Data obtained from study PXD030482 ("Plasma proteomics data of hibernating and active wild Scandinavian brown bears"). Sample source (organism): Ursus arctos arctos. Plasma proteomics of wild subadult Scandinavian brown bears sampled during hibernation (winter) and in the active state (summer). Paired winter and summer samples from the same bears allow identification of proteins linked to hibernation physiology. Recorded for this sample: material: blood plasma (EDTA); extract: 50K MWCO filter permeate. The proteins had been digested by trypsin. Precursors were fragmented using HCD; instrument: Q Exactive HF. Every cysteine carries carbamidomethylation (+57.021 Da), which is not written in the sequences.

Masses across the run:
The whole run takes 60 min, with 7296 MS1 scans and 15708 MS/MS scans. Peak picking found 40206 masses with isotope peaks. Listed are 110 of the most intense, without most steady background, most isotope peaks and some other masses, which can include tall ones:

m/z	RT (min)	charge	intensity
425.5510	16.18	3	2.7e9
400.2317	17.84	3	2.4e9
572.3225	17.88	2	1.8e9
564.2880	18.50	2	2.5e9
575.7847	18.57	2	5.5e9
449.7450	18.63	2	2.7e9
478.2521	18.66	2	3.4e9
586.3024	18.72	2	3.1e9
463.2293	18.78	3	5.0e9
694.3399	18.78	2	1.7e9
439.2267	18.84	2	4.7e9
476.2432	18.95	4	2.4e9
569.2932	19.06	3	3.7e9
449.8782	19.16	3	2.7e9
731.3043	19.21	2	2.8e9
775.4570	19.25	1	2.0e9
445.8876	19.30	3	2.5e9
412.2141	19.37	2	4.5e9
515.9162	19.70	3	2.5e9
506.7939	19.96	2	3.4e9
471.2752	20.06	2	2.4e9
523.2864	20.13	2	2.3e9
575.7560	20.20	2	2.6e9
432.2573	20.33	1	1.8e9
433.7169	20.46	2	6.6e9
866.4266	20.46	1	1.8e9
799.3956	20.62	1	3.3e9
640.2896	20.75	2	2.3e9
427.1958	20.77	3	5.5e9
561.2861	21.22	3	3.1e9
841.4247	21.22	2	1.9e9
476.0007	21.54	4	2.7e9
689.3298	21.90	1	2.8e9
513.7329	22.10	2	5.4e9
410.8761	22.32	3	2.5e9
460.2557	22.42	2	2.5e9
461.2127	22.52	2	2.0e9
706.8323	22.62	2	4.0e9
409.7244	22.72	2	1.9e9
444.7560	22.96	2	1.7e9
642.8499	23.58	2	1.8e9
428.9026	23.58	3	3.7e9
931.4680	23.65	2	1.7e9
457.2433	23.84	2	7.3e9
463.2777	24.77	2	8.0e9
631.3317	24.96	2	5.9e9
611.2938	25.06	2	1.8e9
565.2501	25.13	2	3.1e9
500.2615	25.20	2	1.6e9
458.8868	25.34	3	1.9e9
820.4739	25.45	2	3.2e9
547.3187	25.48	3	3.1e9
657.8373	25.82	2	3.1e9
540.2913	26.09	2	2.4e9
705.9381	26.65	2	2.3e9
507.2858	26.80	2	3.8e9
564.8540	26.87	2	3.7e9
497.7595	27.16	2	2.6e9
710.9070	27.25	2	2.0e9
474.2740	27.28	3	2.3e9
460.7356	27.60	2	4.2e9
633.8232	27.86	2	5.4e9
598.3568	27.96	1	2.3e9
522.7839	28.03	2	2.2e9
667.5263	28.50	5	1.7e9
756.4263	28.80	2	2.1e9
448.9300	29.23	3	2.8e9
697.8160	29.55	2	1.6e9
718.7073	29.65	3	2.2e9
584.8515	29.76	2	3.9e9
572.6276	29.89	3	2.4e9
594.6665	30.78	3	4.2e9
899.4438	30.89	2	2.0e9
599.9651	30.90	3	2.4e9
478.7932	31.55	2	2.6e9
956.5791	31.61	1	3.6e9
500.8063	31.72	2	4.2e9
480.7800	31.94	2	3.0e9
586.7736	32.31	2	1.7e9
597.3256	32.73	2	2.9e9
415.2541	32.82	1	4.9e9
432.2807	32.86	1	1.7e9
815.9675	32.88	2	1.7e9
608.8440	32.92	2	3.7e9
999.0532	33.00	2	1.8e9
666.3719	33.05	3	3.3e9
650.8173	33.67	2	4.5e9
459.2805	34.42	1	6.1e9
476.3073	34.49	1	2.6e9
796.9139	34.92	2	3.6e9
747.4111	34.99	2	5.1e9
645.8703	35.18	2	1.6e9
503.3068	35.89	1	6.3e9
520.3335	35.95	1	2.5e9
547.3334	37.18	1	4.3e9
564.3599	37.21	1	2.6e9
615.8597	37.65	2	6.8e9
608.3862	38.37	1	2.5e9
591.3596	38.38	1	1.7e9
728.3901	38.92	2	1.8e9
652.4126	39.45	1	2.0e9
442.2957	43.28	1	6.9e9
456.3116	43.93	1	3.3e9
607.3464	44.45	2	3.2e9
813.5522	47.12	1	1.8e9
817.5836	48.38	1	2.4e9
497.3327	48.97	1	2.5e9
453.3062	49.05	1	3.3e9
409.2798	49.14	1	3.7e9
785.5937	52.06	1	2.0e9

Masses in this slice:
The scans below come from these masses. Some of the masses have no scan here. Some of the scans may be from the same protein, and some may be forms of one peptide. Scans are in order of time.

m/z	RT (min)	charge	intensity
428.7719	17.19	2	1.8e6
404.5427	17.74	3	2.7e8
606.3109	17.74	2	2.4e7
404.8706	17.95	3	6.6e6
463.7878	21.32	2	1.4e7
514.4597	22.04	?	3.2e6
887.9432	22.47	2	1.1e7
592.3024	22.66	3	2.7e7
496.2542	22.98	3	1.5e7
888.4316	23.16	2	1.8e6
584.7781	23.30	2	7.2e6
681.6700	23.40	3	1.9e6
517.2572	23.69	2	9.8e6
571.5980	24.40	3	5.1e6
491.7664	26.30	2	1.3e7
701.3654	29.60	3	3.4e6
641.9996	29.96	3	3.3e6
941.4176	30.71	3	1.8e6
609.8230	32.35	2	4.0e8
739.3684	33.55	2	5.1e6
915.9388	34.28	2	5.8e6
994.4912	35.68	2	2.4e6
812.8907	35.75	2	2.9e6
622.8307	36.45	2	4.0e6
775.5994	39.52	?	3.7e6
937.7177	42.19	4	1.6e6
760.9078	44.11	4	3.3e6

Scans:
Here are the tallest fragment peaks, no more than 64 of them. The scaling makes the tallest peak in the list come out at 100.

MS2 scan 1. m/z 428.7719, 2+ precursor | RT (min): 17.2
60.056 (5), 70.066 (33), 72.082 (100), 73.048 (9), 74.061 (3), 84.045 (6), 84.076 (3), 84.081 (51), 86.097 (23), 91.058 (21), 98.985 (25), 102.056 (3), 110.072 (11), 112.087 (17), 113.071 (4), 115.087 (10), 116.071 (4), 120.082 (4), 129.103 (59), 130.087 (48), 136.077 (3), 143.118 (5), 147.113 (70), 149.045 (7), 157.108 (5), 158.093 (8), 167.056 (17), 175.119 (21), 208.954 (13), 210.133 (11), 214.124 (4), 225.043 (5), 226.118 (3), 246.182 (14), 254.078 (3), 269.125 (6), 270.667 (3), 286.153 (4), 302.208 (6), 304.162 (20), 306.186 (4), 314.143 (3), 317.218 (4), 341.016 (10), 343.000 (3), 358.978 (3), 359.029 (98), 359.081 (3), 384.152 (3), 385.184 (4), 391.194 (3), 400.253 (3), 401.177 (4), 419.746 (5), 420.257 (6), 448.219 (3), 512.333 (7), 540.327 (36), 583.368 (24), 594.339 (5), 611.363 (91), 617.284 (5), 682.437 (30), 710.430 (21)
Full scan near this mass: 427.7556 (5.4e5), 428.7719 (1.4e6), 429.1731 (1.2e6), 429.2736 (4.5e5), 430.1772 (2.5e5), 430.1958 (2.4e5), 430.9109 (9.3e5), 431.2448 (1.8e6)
Call: RQAALAVK
P(correct): 0.50
Other contenders: anything else [0.50]
From: glutathione peroxidase (GPX3, A0A452SDM5, Ursus americanus), if the peptide is right
Assigned peaks: V immonium at 72.082, Q-NH3 immonium at 84.045, K-NH3 immonium at 84.081, L/I immonium at 86.097, R-NH3 immonium at 112.087, y1-H2O at 129.103, y1-NH3 at 130.087, y1 at 147.113, b4^2 at 214.124, y2 at 246.182, b5^2 at 270.667, b6^2 at 306.186, y3 at 317.218, precursor-NH3^2 at 420.257, a5 at 512.333, b5 at 540.327, a6 at 583.368, b6-NH3 at 594.339, b6 at 611.363, a7 at 682.437, b7 at 710.430

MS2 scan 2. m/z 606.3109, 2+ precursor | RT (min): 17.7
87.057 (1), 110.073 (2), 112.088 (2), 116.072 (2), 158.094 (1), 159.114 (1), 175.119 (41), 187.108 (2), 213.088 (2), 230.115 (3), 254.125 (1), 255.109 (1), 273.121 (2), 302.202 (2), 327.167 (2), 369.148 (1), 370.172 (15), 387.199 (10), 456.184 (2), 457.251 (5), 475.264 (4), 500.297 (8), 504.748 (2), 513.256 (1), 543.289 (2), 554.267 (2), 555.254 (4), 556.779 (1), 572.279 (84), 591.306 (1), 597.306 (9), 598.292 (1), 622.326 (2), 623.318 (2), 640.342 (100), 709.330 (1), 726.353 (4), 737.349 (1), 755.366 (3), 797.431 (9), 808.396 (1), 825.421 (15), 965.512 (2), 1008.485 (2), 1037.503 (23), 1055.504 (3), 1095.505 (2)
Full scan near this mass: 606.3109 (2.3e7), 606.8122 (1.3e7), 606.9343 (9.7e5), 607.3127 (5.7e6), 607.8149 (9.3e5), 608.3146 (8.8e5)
Call: VSNRDPGVPDR
P(correct): 0.99
From: Ig-like domain-containing protein (A0A452TS12, Ursus maritimus)
Assigned peaks: N immonium at 87.057, R-NH3 immonium at 112.088, y1-NH3 at 158.094, a2 at 159.114, y1 at 175.119, b2 at 187.108, int(DP) at 213.088, y2-NH3 at 273.121, y3-NH3 at 370.172, y3 at 387.199, b4 at 457.251, y9-NH3^2 at 504.748, y9^2 at 513.256, y5 at 543.289, b5-H2O at 554.267, b5-NH3 at 555.254, y10^2 at 556.779, b5 at 572.279, precursor-H2O^2 at 597.306, y6-H2O at 622.326, y6-NH3 at 623.318, y6 at 640.342, b7-NH3 at 709.330, b7 at 726.353, y7 at 755.366, a8 at 797.431, b8-NH3 at 808.396, b8 at 825.421, y9-NH3 at 1008.485, b10 at 1037.503

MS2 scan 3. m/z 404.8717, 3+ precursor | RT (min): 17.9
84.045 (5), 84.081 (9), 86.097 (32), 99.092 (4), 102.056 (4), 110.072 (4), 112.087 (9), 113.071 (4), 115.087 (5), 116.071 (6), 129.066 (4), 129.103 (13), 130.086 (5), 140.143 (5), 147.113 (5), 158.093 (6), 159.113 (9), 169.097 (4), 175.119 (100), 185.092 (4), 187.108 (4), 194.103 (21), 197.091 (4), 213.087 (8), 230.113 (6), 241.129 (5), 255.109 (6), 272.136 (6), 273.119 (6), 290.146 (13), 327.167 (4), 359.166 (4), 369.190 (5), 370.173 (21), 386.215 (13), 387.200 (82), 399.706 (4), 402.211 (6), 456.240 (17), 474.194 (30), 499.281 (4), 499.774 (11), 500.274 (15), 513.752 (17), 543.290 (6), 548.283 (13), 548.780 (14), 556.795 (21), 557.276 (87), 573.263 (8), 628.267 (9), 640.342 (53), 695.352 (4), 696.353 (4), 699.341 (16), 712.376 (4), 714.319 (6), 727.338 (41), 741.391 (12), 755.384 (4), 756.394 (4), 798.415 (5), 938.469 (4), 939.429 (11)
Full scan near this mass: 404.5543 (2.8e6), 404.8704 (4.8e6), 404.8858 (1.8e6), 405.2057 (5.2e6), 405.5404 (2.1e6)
Relative to scan 2, the neutral mass is about 0.99 Da heavier. The peaks in common include that scan's b2, y1, y3, y5 and y6. Moved by the same mass, divided by the ion's charge: that scan's b5 to 573.263, b7 to 727.338, y9^2 to 513.752.
Call: VSN(deam)RDPGVPDR
P(correct): 0.99
From: Ig-like domain-containing protein (A0A452TS12, Ursus maritimus)
Assigned peaks: R-NH3 immonium at 112.087, y1-NH3 at 158.093, a2 at 159.113, b2-H2O at 169.097, y1 at 175.119, int(DP-CO) at 185.092, b2 at 187.108, y3^2 at 194.103, int(DP) at 213.087, y2-H2O at 272.136, y2-NH3 at 273.119, y2 at 290.146, int(SN(deam)R) at 359.166, y3-H2O at 369.190, y3-NH3 at 370.173, y3 at 387.200, y8^2 at 456.240, int(SN(deam)RD) at 474.194, y9^2 at 513.752, y5 at 543.290, b5 at 573.263, y6 at 640.342, a7 at 699.341, b7 at 727.338

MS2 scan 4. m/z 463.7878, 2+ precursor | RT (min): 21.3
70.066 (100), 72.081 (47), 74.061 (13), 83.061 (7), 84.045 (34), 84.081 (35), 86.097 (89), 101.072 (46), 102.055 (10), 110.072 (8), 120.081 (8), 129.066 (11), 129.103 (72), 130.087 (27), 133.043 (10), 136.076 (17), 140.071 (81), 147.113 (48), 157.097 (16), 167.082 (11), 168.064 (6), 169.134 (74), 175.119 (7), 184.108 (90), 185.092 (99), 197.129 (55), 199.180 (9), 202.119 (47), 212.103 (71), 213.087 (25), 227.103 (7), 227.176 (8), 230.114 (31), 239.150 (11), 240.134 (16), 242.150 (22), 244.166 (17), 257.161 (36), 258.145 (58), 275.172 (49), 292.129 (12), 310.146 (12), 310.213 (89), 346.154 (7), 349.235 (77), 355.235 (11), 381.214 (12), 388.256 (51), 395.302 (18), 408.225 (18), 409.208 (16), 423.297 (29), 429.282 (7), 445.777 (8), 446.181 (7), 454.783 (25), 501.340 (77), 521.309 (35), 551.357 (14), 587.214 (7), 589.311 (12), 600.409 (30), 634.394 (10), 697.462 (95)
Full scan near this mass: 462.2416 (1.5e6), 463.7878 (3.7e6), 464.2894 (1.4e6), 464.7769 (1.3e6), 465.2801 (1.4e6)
Call: QTPVLIQK
P(correct): 0.99
From: Serine protease inhibitor Kazal-type 1 (SPINK1, A0A452Q7H3, Ursus americanus)
Assigned peaks: P immonium at 70.066, V immonium at 72.081, T immonium at 74.061, Q-NH3 immonium at 84.045, K-NH3 immonium at 84.081, L/I immonium at 86.097, a1 at 101.072, y1-H2O at 129.103, y1-NH3 at 130.087, y1 at 147.113, int(PV-CO) at 169.134, int(PV) at 197.129, int(LI-CO) at 199.180, a2 at 202.119, b2-H2O at 212.103, b2-NH3 at 213.087, int(LI) at 227.176, b2 at 230.114, int(IQ) at 242.150, y2-H2O at 257.161, y2-NH3 at 258.145, y2 at 275.172, int(PVL) at 310.213, y6^2 at 349.235, int(LIQ) at 355.235, y3 at 388.256, b4-H2O at 408.225, b4-NH3 at 409.208, int(PVLI) at 423.297, precursor-H2O^2 at 454.783, y4 at 501.340, b5-H2O at 521.309, int(PVLIQ) at 551.357, y5 at 600.409, b6-H2O at 634.394, y6 at 697.462

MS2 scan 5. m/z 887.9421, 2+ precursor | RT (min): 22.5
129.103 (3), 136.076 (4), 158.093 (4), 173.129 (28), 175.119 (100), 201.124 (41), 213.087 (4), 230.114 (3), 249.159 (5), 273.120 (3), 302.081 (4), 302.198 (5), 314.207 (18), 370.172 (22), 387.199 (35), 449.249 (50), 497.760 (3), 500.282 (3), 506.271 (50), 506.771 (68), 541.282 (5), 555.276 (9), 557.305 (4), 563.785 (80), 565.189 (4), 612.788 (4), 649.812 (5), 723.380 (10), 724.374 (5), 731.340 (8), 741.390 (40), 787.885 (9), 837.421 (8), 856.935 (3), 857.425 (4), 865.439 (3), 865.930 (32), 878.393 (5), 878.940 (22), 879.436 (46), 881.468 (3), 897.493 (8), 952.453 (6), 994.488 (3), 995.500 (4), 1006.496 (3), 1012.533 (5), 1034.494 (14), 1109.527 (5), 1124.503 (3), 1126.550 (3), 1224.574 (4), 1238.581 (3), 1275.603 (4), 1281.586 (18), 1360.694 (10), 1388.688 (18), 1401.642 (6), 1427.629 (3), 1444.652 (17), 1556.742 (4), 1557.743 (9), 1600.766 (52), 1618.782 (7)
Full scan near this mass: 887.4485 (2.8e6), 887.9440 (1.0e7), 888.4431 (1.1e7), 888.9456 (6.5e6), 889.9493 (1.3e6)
Call: TVIYGDNDRPSGIPDR
P(correct): 0.99
From: Ig-like domain-containing protein (A0A452TR62, Ursus maritimus)
Assigned peaks: Y immonium at 136.076, y1-NH3 at 158.093, a2 at 173.129, y1 at 175.119, b2 at 201.124, int(PD) at 213.087, y2-NH3 at 273.120, b3 at 314.207, y3-NH3 at 370.172, y3 at 387.199, y8^2 at 449.249, y9-H2O^2 at 497.760, y4 at 500.282, y9^2 at 506.771, y10-NH3^2 at 555.276, y5 at 557.305, y10^2 at 563.785, y11-NH3^2 at 612.788, y12^2 at 649.812, y7-H2O at 723.380, y7-NH3 at 724.374, y13^2 at 731.340, y7 at 741.390, y14^2 at 787.885, y15^2 at 837.421, b8 at 878.393, precursor-H2O^2 at 878.940, precursor-NH3^2 at 879.436, y8 at 897.493, y9-NH3 at 995.500, a9 at 1006.496, y9 at 1012.533, b9 at 1034.494, y10-NH3 at 1109.527, y10 at 1126.550, y11-NH3 at 1224.574, b12 at 1275.603, y12-NH3 at 1281.586, a13 at 1360.694, b13 at 1388.688, y13-NH3 at 1444.652, y14-H2O at 1556.742, y14-NH3 at 1557.743, b15 at 1600.766

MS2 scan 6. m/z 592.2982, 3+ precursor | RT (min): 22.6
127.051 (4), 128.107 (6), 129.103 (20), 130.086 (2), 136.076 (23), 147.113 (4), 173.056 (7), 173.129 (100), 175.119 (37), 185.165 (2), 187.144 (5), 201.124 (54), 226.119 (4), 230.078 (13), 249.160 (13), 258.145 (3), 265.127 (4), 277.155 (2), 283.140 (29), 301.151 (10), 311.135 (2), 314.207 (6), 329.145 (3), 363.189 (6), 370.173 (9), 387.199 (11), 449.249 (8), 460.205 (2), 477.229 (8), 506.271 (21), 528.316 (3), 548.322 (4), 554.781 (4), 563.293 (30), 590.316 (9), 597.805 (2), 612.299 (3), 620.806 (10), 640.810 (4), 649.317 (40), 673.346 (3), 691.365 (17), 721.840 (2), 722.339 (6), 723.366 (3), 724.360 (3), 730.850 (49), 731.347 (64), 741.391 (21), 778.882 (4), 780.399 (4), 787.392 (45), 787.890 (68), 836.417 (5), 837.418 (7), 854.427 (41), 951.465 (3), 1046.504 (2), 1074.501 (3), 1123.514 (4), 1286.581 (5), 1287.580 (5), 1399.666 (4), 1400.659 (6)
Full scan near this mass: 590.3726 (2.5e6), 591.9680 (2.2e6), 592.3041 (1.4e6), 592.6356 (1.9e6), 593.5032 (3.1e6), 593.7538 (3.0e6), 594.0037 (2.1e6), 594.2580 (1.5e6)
The same neutral mass as scan 5, in a different charge state and at about the same time. Shared peaks include scan 5's b3, y1, y3, y7, y8^2, y13^2, y14^2 and y15^2.
Call: TVIYGDNDRPSGIPDR
P(correct): 0.99
From: Ig-like domain-containing protein (A0A452TR62, Ursus maritimus)
Assigned peaks: Y immonium at 136.076, int(GD) at 173.056, a2 at 173.129, y1 at 175.119, b2 at 201.124, int(DN) at 230.078, int(IY-CO) at 249.160, int(SGI) at 258.145, int(IY) at 277.155, b3 at 314.207, y3-NH3 at 370.173, y3 at 387.199, y8^2 at 449.249, y10-H2O^2 at 554.781, y11-H2O^2 at 612.299, y12-H2O^2 at 640.810, b6 at 649.317, y13-H2O^2 at 722.339, y7-NH3 at 724.360, y13^2 at 731.347, y7 at 741.391, y14-H2O^2 at 778.882, y14^2 at 787.890, y15^2 at 837.418

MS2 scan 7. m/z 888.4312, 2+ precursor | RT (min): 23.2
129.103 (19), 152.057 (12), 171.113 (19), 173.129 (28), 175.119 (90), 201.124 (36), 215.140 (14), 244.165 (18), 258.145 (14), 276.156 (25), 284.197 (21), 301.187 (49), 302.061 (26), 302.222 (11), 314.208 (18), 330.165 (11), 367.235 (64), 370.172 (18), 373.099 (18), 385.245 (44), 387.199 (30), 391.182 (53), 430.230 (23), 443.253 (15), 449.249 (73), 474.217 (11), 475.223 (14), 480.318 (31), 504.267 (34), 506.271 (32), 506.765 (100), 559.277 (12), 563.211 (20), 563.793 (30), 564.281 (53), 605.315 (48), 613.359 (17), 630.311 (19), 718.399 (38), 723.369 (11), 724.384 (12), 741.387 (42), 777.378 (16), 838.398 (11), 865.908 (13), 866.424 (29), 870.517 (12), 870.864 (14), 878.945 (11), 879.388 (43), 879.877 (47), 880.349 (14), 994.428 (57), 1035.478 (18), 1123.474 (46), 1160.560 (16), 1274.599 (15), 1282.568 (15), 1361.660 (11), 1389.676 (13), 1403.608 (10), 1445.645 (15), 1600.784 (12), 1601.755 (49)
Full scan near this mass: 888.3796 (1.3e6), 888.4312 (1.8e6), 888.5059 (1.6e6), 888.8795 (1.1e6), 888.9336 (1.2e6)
Relative to scan 6, the neutral mass is about 0.98 Da heavier. The peaks in common include that scan's b2, b3, y1, y3, y7 and y8^2.
Call: TVIYGDN(deam)DRPSGIPDR
P(correct): 0.99
From: Ig-like domain-containing protein (A0A452TR62, Ursus maritimus)
Assigned peaks: a2 at 173.129, y1 at 175.119, b2 at 201.124, int(SGI) at 258.145, b3 at 314.208, y3-NH3 at 370.172, y3 at 387.199, y8^2 at 449.249, y9^2 at 506.765, y10^2 at 564.281, y7 at 741.387, b8 at 879.388, b9 at 1035.478, y12-NH3 at 1282.568, b13 at 1389.676, y13-NH3 at 1445.645, b15 at 1601.755

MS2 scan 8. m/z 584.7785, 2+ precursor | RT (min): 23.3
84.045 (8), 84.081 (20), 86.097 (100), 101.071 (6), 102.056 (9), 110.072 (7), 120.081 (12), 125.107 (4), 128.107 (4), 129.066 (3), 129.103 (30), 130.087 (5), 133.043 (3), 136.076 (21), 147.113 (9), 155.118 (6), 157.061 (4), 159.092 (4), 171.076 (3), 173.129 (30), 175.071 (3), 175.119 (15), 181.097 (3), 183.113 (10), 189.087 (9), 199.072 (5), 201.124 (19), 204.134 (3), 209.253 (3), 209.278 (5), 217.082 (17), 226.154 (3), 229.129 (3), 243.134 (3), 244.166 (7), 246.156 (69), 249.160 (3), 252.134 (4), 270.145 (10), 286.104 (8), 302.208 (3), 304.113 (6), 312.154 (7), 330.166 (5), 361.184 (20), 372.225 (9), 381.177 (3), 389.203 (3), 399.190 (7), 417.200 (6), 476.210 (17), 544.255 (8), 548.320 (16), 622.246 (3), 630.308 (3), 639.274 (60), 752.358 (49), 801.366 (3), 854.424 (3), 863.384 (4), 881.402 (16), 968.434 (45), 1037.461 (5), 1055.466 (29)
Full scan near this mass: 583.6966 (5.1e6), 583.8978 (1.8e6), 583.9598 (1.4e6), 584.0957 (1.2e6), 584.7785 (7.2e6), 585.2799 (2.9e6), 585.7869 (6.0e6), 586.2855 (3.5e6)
Call: LSSELYDDAR
P(correct): 0.99
From: Complement C8 alpha chain (C8A, A0A452Q7B8, Ursus americanus)
Assigned peaks: E-H2O immonium at 84.045, L/I immonium at 86.097, E immonium at 102.056, Y immonium at 136.076, int(SS-H2O) at 157.061, a2 at 173.129, int(SS) at 175.071, y1 at 175.119, b2-H2O at 183.113, int(SE-CO) at 189.087, int(SE-H2O) at 199.072, b2 at 201.124, int(SE) at 217.082, y2-NH3 at 229.129, int(EL) at 243.134, y2 at 246.156, b3-H2O at 270.145, int(SSE-H2O) at 286.104, int(SSE) at 304.113, int(SEL-H2O) at 312.154, int(SEL) at 330.166, y3 at 361.184, a4 at 389.203, b4-H2O at 399.190, b4 at 417.200, y4 at 476.210, y5-NH3 at 622.246, y5 at 639.274, y6 at 752.358, y7-H2O at 863.384, y7 at 881.402, y8 at 968.434, y9-H2O at 1037.461, y9 at 1055.466

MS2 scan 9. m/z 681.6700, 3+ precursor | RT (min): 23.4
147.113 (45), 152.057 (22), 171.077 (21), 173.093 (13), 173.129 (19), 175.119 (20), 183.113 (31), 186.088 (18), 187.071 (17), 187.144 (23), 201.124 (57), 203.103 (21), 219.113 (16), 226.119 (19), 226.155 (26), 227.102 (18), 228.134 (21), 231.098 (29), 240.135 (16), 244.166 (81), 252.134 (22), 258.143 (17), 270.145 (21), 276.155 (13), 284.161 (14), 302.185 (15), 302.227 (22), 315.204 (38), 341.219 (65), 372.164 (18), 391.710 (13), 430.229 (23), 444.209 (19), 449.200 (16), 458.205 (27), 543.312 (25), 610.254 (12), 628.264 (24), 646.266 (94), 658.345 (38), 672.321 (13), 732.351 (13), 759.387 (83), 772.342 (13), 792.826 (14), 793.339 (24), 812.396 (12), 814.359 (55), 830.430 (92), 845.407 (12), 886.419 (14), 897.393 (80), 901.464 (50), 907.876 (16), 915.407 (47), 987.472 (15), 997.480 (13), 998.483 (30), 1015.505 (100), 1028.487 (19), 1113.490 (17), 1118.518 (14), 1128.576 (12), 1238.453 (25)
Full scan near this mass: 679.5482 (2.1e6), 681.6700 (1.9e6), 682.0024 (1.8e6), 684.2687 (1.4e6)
Call: ADKESDPATINAATDIDAPK
P(correct): 0.99
From: Tenascin (TNC, A0A452TL62, Ursus maritimus)
Assigned peaks: y1 at 147.113, int(AT) at 173.093, int(NA) at 186.088, b2 at 187.071, y2-H2O at 226.155, int(IN) at 228.134, int(KE-H2O) at 240.135, y2 at 244.166, int(PAT-H2O) at 252.134, int(KE) at 258.143, int(PAT) at 270.145, y3 at 315.204, b7^2 at 372.164, y4 at 430.229, b4 at 444.209, b9-H2O^2 at 449.200, b9^2 at 458.205, y5 at 543.312, b6-H2O at 628.264, b6 at 646.266, y6 at 658.345, y7 at 759.387, b8 at 814.359, y8 at 830.430, b9-H2O at 897.393, y9 at 901.464, b9 at 915.407, y10-NH3 at 998.483, y10 at 1015.505, b10 at 1028.487

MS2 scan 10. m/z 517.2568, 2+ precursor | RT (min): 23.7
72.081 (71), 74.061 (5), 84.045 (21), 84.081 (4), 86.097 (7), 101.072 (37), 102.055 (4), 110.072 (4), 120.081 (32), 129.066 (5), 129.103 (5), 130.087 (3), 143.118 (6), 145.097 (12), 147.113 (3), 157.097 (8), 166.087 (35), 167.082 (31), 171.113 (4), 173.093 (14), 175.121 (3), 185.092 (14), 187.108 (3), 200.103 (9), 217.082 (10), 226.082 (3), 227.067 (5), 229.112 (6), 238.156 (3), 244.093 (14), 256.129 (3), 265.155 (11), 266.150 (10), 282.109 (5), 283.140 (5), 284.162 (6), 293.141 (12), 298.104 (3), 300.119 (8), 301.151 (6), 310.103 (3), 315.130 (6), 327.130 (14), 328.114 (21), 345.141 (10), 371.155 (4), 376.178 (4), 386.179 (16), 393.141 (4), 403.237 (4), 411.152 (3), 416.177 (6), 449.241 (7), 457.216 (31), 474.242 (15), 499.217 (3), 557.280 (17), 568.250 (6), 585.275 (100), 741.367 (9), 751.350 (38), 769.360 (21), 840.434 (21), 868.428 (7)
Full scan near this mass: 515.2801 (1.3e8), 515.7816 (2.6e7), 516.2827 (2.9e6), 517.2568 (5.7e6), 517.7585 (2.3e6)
Call: RNDAQPSVF
P(correct): 0.98
From: Ig-like domain-containing protein (A0A452TS12, Ursus maritimus)
Assigned peaks: V immonium at 72.081, Q-NH3 immonium at 84.045, Q immonium at 101.072, F immonium at 120.081, int(PS-CO) at 157.097, y1 at 166.087, int(PS-H2O) at 167.082, int(PS) at 185.092, int(SV) at 187.108, int(AQ) at 200.103, b4^2 at 229.112, y2 at 265.155, int(PSV-H2O) at 266.150, int(PSV) at 284.162, b5^2 at 293.141, int(DAQ) at 315.130, b7-H2O^2 at 376.178, b3 at 386.179, y4 at 449.241, b4 at 457.216, a5 at 557.280, b5-NH3 at 568.250, b5 at 585.275, a7 at 741.367, b7-H2O at 751.350, b7 at 769.360, a8 at 840.434, b8 at 868.428

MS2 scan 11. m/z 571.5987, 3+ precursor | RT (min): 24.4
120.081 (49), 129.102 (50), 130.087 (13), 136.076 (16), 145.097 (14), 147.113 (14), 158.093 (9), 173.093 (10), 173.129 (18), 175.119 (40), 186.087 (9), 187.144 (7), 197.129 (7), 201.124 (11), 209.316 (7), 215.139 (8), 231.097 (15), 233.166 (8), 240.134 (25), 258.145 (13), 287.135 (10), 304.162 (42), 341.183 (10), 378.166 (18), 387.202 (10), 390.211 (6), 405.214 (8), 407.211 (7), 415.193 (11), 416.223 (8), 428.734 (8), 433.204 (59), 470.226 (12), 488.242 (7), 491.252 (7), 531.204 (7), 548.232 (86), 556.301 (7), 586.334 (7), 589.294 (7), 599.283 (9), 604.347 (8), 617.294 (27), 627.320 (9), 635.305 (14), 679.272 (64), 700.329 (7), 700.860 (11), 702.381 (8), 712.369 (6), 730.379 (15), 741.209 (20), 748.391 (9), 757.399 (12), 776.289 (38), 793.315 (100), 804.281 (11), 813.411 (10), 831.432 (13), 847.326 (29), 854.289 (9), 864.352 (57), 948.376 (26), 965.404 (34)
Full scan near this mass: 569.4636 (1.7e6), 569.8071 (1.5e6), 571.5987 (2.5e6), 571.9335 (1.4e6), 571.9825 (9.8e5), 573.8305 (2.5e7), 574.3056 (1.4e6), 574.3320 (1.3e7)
Call: EKTEFLTANMDEER
P(correct): 0.99
From: Complement factor I (CFI, A0A384BZQ7, Ursus maritimus)
Assigned peaks: F immonium at 120.081, int(TA-CO) at 145.097, y1-NH3 at 158.093, int(TA) at 173.093, y1 at 175.119, int(AN) at 186.087, int(LT-CO) at 187.144, int(LT-H2O) at 197.129, int(LT) at 215.139, int(TE) at 231.097, b2-H2O at 240.134, b2 at 258.145, y2-NH3 at 287.135, y2 at 304.162, b3-H2O at 341.183, int(TEF) at 378.166, y3-H2O at 415.193, y3 at 433.204, b4-H2O at 470.226, int(TEFL) at 491.252, y4-NH3 at 531.204, y4 at 548.232, b5-H2O at 617.294, b5 at 635.305, y5 at 679.272, b6-H2O at 730.379, b6 at 748.391, y6-NH3 at 776.289, y6 at 793.315, b7-H2O at 831.432, y7-NH3 at 847.326, y7 at 864.352, y8-NH3 at 948.376, y8 at 965.404

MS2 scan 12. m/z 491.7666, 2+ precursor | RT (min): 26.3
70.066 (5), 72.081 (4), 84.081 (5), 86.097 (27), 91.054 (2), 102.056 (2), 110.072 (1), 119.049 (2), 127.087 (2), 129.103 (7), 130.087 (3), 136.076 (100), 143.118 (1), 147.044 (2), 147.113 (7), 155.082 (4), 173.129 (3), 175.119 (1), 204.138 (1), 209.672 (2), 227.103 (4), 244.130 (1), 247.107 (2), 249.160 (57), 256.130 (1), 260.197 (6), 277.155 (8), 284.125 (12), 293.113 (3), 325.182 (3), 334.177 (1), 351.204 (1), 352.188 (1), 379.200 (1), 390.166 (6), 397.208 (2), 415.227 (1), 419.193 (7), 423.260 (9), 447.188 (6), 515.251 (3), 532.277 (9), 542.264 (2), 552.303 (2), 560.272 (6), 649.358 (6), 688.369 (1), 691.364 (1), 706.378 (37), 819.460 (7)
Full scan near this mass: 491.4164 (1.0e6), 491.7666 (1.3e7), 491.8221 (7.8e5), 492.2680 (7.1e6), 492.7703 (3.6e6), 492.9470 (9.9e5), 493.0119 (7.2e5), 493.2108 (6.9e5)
Call: YLGPEYLK
P(correct): 0.99
From: Inhibitor of carbonic anhydrase isoform X1 (LOC103678998, A0A384DI55, Ursus maritimus)
Assigned peaks: P immonium at 70.066, K-NH3 immonium at 84.081, L/I immonium at 86.097, E immonium at 102.056, int(GP-CO) at 127.087, y1-H2O at 129.103, y1-NH3 at 130.087, Y immonium at 136.076, y1 at 147.113, int(GP) at 155.082, int(PE) at 227.103, a2 at 249.160, y2 at 260.197, b2 at 277.155, int(GPE) at 284.125, int(EY) at 293.113, y5^2 at 325.182, b3 at 334.177, int(PEY) at 390.166, int(LGPE) at 397.208, y3 at 423.260, int(GPEY) at 447.188, a5 at 532.277, b5-H2O at 542.264, y4 at 552.303, b5 at 560.272, y5 at 649.358, y6-H2O at 688.369, y6 at 706.378, y7 at 819.460

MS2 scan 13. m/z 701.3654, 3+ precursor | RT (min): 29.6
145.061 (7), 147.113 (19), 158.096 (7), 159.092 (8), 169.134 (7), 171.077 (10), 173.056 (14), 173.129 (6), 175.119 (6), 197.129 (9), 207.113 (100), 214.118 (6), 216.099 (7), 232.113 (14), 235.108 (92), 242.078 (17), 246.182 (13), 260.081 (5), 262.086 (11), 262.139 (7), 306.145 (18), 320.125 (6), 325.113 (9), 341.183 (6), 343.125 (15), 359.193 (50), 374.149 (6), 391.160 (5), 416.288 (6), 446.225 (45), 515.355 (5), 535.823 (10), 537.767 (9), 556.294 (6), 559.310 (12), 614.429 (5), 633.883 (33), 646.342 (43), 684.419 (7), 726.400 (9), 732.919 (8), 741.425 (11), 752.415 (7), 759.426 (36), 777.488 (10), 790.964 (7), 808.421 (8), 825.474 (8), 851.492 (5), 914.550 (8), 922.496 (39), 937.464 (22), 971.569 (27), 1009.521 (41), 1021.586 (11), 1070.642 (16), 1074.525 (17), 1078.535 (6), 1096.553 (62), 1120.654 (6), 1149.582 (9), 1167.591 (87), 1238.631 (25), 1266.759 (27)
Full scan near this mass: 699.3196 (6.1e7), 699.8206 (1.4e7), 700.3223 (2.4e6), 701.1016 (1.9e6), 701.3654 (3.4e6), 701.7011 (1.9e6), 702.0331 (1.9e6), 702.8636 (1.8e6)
Call: DGSTCVNTPVVGHYVVAVVK via the M+1 peak
P(correct): 0.99
From: Inhibitor of carbonic anhydrase isoform X1 (LOC103678998, A0A384DI55, Ursus maritimus)
Assigned peaks: a2 at 145.061, y1 at 147.113, b2 at 173.056, y3^2 at 173.129, b3-H2O at 242.078, y2 at 246.182, b4-H2O at 343.125, int(CVN) at 374.149, y4 at 416.288, y5 at 515.355, y10^2 at 535.823, y6 at 614.429, y12^2 at 633.883, y14-NH3^2 at 732.919, y14^2 at 741.425, y7 at 777.488, y15^2 at 790.964, y8 at 914.550, y9 at 971.569, y10 at 1070.642, y12 at 1266.759

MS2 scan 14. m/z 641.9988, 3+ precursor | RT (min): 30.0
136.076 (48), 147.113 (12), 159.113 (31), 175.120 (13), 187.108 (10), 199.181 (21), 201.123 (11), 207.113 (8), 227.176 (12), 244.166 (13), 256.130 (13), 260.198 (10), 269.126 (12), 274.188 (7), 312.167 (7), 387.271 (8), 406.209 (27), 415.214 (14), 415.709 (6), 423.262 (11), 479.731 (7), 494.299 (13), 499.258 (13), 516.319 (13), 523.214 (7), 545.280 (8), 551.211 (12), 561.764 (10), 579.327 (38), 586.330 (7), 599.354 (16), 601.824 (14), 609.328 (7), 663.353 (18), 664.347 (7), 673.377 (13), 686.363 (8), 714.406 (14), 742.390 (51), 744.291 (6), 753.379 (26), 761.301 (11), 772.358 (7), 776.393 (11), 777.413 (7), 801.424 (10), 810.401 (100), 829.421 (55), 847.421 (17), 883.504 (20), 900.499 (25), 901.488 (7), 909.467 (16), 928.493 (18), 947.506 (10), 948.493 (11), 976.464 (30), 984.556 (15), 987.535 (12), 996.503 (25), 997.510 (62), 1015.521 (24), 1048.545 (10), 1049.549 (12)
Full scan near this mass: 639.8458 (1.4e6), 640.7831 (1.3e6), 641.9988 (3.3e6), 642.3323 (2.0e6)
Call: (+26)-ERPGLYSVSVGGSDAYIK
P(correct): 0.80
Other contenders: anything else [0.20]
From: Pentraxin family member (CRP, A0A452R8V7, Ursus americanus), if the peptide is right
Assigned peaks: Y immonium at 136.076, y1 at 147.113, int(SV-CO) at 159.113, int(SV) at 187.108, y2 at 260.198, b2 at 312.167, b7-H2O^2 at 406.209, b7^2 at 415.214, y3 at 423.262, y4 at 494.299, b9-H2O^2 at 499.258, b5 at 579.327, y5 at 609.328, b6 at 742.390, y7 at 753.379, a7 at 801.424, y8 at 810.401, b7 at 829.421, a8 at 900.499, y9 at 909.467, b8 at 928.493, y10 at 996.503, b9-H2O at 997.510, b9 at 1015.521

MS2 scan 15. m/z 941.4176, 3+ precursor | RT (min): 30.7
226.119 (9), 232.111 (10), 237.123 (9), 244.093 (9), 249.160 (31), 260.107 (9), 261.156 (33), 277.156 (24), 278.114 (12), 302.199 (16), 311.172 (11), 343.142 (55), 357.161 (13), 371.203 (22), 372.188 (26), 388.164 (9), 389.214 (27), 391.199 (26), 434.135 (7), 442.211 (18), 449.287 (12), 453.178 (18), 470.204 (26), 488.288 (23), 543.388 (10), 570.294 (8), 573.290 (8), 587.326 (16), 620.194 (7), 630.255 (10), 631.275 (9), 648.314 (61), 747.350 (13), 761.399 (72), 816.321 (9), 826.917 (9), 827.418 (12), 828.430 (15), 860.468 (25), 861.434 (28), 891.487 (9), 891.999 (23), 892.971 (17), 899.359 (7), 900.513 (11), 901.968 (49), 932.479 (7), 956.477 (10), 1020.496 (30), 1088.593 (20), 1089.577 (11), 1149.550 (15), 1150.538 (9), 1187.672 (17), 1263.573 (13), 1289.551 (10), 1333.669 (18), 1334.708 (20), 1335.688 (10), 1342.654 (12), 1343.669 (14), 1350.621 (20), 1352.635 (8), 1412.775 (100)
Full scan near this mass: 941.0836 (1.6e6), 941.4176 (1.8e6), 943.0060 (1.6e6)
Call: IYNPVCGTDGETYSNECVLCVQNK via the M+2 peak
P(correct): 0.99
From: Serine protease inhibitor Kazal-type 1 (SPINK1, A0A452Q7H3, Ursus americanus)
Assigned peaks: a2 at 249.160, y2 at 261.156, b2 at 277.156, int(NPV) at 311.172, int(PVC) at 357.161, y3-H2O at 371.203, y3-NH3 at 372.188, int(CVQ) at 388.164, y3 at 389.214, b3 at 391.199, int(CGTD) at 434.135, y4 at 488.288, b5-NH3 at 570.294, b5 at 587.326, int(PVCGTD) at 630.255, y5 at 648.314, b6 at 747.350, y6 at 761.399, y7 at 860.468, y8 at 1020.496, y9 at 1149.550, y10 at 1263.573, b12-H2O at 1289.551, y11 at 1350.621

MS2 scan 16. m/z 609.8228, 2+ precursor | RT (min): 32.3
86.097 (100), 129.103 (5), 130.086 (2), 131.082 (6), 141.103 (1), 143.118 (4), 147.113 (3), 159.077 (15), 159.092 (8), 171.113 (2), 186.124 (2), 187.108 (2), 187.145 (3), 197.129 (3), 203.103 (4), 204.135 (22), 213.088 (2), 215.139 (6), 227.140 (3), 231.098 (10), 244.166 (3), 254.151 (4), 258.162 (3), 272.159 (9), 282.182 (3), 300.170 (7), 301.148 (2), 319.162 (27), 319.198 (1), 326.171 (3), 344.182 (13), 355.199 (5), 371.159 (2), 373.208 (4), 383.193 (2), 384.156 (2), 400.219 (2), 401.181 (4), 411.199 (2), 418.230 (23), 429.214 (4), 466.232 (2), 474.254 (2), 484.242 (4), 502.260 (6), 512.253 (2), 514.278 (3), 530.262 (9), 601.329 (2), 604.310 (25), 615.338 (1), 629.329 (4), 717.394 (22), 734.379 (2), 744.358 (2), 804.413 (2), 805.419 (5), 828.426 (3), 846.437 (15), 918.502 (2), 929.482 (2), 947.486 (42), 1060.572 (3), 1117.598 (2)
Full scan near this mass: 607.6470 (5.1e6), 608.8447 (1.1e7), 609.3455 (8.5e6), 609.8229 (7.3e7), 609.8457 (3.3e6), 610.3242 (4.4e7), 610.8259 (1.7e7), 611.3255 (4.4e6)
Call: TGITELWVDGK
P(correct): 0.99
From: Pentraxin family member (CRP, A0A452R8V7, Ursus americanus)
Assigned peaks: L/I immonium at 86.097, y1-H2O at 129.103, y1-NH3 at 130.086, a2 at 131.082, int(GI-CO) at 143.118, y1 at 147.113, b2 at 159.077, W immonium at 159.092, int(GI) at 171.113, y2-H2O at 186.124, y2-NH3 at 187.108, int(IT-CO) at 187.145, int(IT-H2O) at 197.129, int(TE-CO) at 203.103, y2 at 204.135, int(TE-H2O) at 213.088, int(IT) at 215.139, int(TE) at 231.098, a3 at 244.166, b3-H2O at 254.151, b3 at 272.159, int(LW) at 300.170, y3-H2O at 301.148, y3 at 319.162, int(ITE-H2O) at 326.171, int(ITE) at 344.182, b4-H2O at 355.199, b4 at 373.208, y4-H2O at 400.219, int(WVD) at 401.181, y4 at 418.230, int(ELW) at 429.214, b5-H2O at 484.242, int(TELW) at 530.262, y5 at 604.310, b6 at 615.338, y6 at 717.394, y7-H2O at 828.426, y7 at 846.437, y8-H2O at 929.482, y8 at 947.486, y9 at 1060.572, y10 at 1117.598

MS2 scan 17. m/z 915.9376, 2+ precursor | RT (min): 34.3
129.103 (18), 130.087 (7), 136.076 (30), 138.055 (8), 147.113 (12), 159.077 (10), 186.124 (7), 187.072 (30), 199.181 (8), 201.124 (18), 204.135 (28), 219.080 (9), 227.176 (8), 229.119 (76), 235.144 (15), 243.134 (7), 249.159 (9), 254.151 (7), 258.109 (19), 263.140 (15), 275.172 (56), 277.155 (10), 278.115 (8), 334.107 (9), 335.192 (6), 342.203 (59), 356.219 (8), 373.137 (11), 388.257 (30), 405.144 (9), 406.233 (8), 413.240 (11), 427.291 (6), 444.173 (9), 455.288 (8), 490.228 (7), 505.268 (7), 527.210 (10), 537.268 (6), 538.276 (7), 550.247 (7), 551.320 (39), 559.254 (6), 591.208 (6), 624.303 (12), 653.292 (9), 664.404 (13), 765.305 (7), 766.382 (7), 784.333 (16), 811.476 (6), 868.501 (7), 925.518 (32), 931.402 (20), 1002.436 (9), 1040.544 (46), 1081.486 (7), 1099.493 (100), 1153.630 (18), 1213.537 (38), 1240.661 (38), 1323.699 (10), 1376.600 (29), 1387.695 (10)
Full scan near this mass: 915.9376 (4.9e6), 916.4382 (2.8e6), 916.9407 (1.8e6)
Call: GEADAM(ox)SLDGGFIYIAGK
P(correct): 0.90
From: Serotransferrin (TF, A0A452RUE7, Ursus americanus)
Assigned peaks: y1-H2O at 129.103, y1-NH3 at 130.087, Y immonium at 136.076, y1 at 147.113, a2 at 159.077, y2-H2O at 186.124, b2 at 187.072, int(SL) at 201.124, y2 at 204.135, int(AM(ox)) at 219.080, int(LD) at 229.119, int(IY-CO) at 249.159, b3 at 258.109, y3 at 275.172, int(IY) at 277.155, int(DAM(ox)) at 334.107, b4 at 373.137, y4 at 388.257, int(ADAM(ox)) at 405.144, b5 at 444.173, b6-CH4SO at 527.210, y5 at 551.320, b6 at 591.208, y6 at 664.404, y7 at 811.476, y8 at 868.501, y9 at 925.518, y10 at 1040.544, y11 at 1153.630, y12 at 1240.661, y13-CH4SO at 1323.699, y13 at 1387.695

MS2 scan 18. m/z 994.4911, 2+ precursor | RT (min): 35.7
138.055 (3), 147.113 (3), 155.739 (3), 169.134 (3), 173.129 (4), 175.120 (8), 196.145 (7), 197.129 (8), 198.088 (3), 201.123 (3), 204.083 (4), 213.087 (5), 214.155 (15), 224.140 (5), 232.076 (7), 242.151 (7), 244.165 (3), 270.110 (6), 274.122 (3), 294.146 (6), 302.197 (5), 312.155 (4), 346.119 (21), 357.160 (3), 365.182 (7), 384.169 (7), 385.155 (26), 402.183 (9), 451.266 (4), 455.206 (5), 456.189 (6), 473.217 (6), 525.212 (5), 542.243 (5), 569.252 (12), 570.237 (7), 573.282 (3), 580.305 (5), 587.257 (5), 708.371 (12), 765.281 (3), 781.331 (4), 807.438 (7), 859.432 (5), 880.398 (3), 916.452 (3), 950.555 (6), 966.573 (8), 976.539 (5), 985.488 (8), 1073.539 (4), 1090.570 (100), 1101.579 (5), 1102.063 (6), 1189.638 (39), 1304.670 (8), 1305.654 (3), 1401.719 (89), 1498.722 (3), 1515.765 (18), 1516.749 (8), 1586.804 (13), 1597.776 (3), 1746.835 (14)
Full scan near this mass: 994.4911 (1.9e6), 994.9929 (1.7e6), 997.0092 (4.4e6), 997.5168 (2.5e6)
Call: QICANPDVPWVQEYIR
P(correct): 0.99
From: Chemokine interleukin-8-like domain-containing protein (LOC123776927, A0A452QK33, Ursus americanus)
Assigned peaks: int(VP-CO) at 169.134, y1 at 175.120, int(VP) at 197.129, int(PD) at 213.087, a2 at 214.155, b2-H2O at 224.140, int(CA) at 232.076, b2 at 242.151, int(IC) at 274.122, int(PDV) at 312.155, int(CAN) at 346.119, b3-H2O at 384.169, b3-NH3 at 385.155, b3 at 402.183, y3 at 451.266, b4-H2O at 455.206, b4-NH3 at 456.189, b4 at 473.217, b5-H2O at 569.252, b5-NH3 at 570.237, y4 at 580.305, b5 at 587.257, y5 at 708.371, b7-H2O at 781.331, y6 at 807.438, b8-H2O at 880.398, precursor-H2O^2 at 985.488, y8-NH3 at 1073.539, y8 at 1090.570, y9 at 1189.638, y10 at 1304.670, y11 at 1401.719, y12-NH3 at 1498.722, y12 at 1515.765, y13 at 1586.804, y14 at 1746.835

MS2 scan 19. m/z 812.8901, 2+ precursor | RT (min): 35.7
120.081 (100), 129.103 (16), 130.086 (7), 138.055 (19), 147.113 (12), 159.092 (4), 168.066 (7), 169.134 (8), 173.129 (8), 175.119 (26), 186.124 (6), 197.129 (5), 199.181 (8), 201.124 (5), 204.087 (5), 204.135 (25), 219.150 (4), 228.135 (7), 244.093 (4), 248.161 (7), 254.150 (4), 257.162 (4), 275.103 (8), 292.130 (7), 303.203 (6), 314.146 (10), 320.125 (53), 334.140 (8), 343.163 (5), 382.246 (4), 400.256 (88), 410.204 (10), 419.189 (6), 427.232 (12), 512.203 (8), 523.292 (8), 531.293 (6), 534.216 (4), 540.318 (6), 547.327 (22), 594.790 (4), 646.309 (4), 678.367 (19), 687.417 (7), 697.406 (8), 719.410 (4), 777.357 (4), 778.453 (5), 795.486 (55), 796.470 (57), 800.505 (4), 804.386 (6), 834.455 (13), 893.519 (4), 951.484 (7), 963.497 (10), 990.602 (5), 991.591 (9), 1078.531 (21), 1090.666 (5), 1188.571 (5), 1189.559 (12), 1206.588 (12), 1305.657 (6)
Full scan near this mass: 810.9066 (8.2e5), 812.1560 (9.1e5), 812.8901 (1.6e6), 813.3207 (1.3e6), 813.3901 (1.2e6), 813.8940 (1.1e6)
Call: DGFVQDEGVMFPVGK
P(correct): 0.99
From: Complement component C7 (C7, A0A452RW50, Ursus americanus)
Assigned peaks: F immonium at 120.081, y1-H2O at 129.103, y1-NH3 at 130.086, y1 at 147.113, int(PV-CO) at 169.134, y2-H2O at 186.124, int(PV) at 197.129, y2 at 204.135, int(VQ) at 228.135, int(QD) at 244.093, int(PVG) at 254.150, a3 at 292.130, y3 at 303.203, b3 at 320.125, int(VQD) at 343.163, y4-H2O at 382.246, y4 at 400.256, b4 at 419.189, y5 at 547.327, y11-H2O^2 at 594.790, y6 at 678.367, y8 at 834.455, y9 at 963.497, y10 at 1078.531, y11-H2O at 1188.571, y11-NH3 at 1189.559, y11 at 1206.588, y12 at 1305.657

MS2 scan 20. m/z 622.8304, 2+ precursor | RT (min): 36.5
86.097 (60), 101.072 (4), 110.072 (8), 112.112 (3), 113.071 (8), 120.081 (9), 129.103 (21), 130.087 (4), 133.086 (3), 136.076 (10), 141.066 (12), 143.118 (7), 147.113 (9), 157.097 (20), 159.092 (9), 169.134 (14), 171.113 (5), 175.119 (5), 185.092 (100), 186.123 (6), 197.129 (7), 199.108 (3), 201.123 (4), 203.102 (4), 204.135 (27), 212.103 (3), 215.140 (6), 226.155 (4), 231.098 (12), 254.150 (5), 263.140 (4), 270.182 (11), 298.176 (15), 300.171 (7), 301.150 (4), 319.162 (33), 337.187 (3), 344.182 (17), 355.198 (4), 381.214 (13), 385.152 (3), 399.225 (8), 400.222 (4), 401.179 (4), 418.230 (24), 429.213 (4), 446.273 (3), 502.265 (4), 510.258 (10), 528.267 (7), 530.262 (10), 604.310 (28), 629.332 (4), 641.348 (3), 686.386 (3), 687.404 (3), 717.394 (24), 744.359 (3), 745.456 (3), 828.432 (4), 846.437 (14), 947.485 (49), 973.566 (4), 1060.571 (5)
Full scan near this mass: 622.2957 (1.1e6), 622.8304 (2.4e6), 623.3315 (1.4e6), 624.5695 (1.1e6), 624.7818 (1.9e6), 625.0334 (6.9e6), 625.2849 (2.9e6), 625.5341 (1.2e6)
Relative to scan 16, this peptide measures about 26.02 Da heavier. Shared peaks include that scan's y2, y3, y4, y5, y6, y7, y8 and y9. Shifted by that mass: scan 16's b2 to 185.092, b3 to 298.176, b4 to 399.225, b6 to 641.348.
Call: (+26)-TGITELWVDGK
P(correct): 0.85
Other contenders: anything else [0.15]
From: Pentraxin family member (CRP, A0A452R8V7, Ursus americanus)
Assigned peaks: L/I immonium at 86.097, y1-H2O at 129.103, y1-NH3 at 130.087, int(GI-CO) at 143.118, y1 at 147.113, a2 at 157.097, W immonium at 159.092, int(GI) at 171.113, b2 at 185.092, y2-H2O at 186.123, int(IT-H2O) at 197.129, int(TE-CO) at 203.102, y2 at 204.135, int(IT) at 215.140, int(TE) at 231.098, a3 at 270.182, b3 at 298.176, int(LW) at 300.171, y3-H2O at 301.150, y3 at 319.162, int(ITE) at 344.182, b4-H2O at 381.214, b4 at 399.225, y4-H2O at 400.222, int(WVD) at 401.179, y4 at 418.230, int(ELW) at 429.213, b5-H2O at 510.258, b5 at 528.267, int(TELW) at 530.262, y5 at 604.310, b6 at 641.348, y6 at 717.394, y7-H2O at 828.432, y7 at 846.437, y8 at 947.485, y9 at 1060.571

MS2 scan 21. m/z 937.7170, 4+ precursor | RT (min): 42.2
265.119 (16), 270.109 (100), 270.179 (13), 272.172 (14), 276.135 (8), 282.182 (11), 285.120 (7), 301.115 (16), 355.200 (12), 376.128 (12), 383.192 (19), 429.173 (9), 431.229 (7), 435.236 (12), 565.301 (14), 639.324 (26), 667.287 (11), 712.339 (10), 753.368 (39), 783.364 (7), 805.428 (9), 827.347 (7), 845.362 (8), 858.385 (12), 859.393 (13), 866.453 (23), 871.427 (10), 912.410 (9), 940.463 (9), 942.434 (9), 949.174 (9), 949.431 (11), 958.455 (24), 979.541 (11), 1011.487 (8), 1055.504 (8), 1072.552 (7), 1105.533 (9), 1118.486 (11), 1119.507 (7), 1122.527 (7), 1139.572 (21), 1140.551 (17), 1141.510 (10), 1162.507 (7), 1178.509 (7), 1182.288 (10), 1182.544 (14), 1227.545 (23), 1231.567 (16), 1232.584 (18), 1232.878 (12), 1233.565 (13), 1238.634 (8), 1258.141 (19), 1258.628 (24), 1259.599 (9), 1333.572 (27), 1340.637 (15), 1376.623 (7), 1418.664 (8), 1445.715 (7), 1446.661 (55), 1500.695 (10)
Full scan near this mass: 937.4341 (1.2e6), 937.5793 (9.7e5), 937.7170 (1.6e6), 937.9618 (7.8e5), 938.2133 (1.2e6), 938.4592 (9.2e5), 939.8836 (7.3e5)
Call: NDAQPSVFVFQPSPDQLHTGSASVVCLLNGFYPR
P(correct): 0.90
From: Ig-like domain-containing protein (A0A452TS12, Ursus maritimus)
Assigned peaks: y2 at 272.172, b3 at 301.115, b4 at 429.173, int(PSVF) at 431.229, y3 at 435.236, y5 at 639.324, y6 at 753.368, b8 at 859.393, y7 at 866.453, b9-H2O at 940.463, b9 at 958.455, y8 at 979.541, b10 at 1105.533, y9-NH3 at 1122.527, y9 at 1139.572, y10 at 1238.634, y23^2 at 1258.141, b26-NH3^2 at 1376.623

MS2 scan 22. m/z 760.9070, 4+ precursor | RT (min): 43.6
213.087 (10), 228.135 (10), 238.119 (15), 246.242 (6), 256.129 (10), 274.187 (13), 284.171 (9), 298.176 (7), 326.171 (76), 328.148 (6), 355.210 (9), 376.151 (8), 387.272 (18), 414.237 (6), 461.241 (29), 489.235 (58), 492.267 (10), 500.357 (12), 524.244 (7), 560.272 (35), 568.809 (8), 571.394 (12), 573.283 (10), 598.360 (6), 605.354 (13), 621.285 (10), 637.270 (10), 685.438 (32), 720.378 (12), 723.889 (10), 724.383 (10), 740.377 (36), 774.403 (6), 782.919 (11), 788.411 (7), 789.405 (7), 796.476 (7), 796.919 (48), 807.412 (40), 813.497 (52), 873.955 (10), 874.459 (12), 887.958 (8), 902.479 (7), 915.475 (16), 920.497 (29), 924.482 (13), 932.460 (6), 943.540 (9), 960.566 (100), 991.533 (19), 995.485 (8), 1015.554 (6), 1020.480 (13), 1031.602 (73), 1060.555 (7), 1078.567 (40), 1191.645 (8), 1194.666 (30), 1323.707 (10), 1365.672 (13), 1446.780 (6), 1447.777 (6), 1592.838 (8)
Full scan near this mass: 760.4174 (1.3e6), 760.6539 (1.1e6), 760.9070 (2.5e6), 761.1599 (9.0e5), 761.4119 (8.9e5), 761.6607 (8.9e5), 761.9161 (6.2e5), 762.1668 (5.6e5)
Call: no reliable match

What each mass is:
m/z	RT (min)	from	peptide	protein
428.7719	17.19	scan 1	RQAALAVK (only a guess)	GPX3, if the peptide is right
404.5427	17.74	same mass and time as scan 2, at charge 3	VSNRDPGVPDR	Ig-like domain-containing protein (A0A452TS12)
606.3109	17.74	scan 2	VSNRDPGVPDR	Ig-like domain-containing protein (A0A452TS12)
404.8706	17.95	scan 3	VSN(deam)RDPGVPDR	Ig-like domain-containing protein (A0A452TS12)
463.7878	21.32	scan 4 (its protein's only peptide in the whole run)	QTPVLIQK	SPINK1 (rests on one peptide)
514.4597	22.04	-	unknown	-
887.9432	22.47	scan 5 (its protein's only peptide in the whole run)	TVIYGDNDRPSGIPDR	Ig-like domain-containing protein (A0A452TR62) (rests on one peptide)
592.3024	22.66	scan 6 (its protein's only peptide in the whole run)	TVIYGDNDRPSGIPDR	Ig-like domain-containing protein (A0A452TR62) (rests on one peptide)
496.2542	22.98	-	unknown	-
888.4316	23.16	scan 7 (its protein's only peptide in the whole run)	TVIYGDN(deam)DRPSGIPDR	Ig-like domain-containing protein (A0A452TR62) (rests on one peptide)
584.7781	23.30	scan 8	LSSELYDDAR	C8A
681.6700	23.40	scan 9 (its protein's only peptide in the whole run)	ADKESDPATINAATDIDAPK	TNC (rests on one peptide)
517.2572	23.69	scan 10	RNDAQPSVF	Ig-like domain-containing protein (A0A452TS12)
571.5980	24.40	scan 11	EKTEFLTANMDEER	CFI
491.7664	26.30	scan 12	YLGPEYLK	Inhibitor of carbonic anhydrase isoform X1 (A0A384DI55)
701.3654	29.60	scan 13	DGSTCVNTPVVGHYVVAVVK via the M+1 peak	Inhibitor of carbonic anhydrase isoform X1 (A0A384DI55)
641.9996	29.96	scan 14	(+26)-ERPGLYSVSVGGSDAYIK (uncertain)	CRP, if the peptide is right
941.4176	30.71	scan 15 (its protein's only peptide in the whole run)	IYNPVCGTDGETYSNECVLCVQNK via the M+2 peak	SPINK1 (rests on one peptide)
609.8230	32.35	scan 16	TGITELWVDGK	CRP
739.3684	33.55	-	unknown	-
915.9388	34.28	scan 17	GEADAM(ox)SLDGGFIYIAGK	Serotransferrin (A0A452RUE7)
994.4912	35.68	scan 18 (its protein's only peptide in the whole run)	QICANPDVPWVQEYIR	Chemokine interleukin-8-like domain-containing protein (A0A452QK33) (rests on one peptide)
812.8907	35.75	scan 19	DGFVQDEGVMFPVGK	Complement component C7 (A0A452RW50)
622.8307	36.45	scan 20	(+26)-TGITELWVDGK	CRP
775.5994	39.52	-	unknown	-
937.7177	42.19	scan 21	NDAQPSVFVFQPSPDQLHTGSASVVCLLNGFYPR	Ig-like domain-containing protein (A0A452TS12)
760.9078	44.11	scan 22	unknown	-

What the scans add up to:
- Scans 2, 3, 10 and 21: 3 peptides of Ig-like domain-containing protein (A0A452TS12, Ursus maritimus). These scans cover residues 61-71 and 118-152 of its 228 residues.
- Scans 4 and 15: 2 peptides of Serine protease inhibitor Kazal-type 1 (SPINK1, A0A452Q7H3, Ursus americanus). These scans cover residues 42-65 and 68-75 of its 79 residues.
- Scans 12 and 13: 2 peptides of Inhibitor of carbonic anhydrase isoform X1 (LOC103678998, A0A384DI55, Ursus maritimus). These scans cover residues 433-452 and 670-677 of its 699 residues.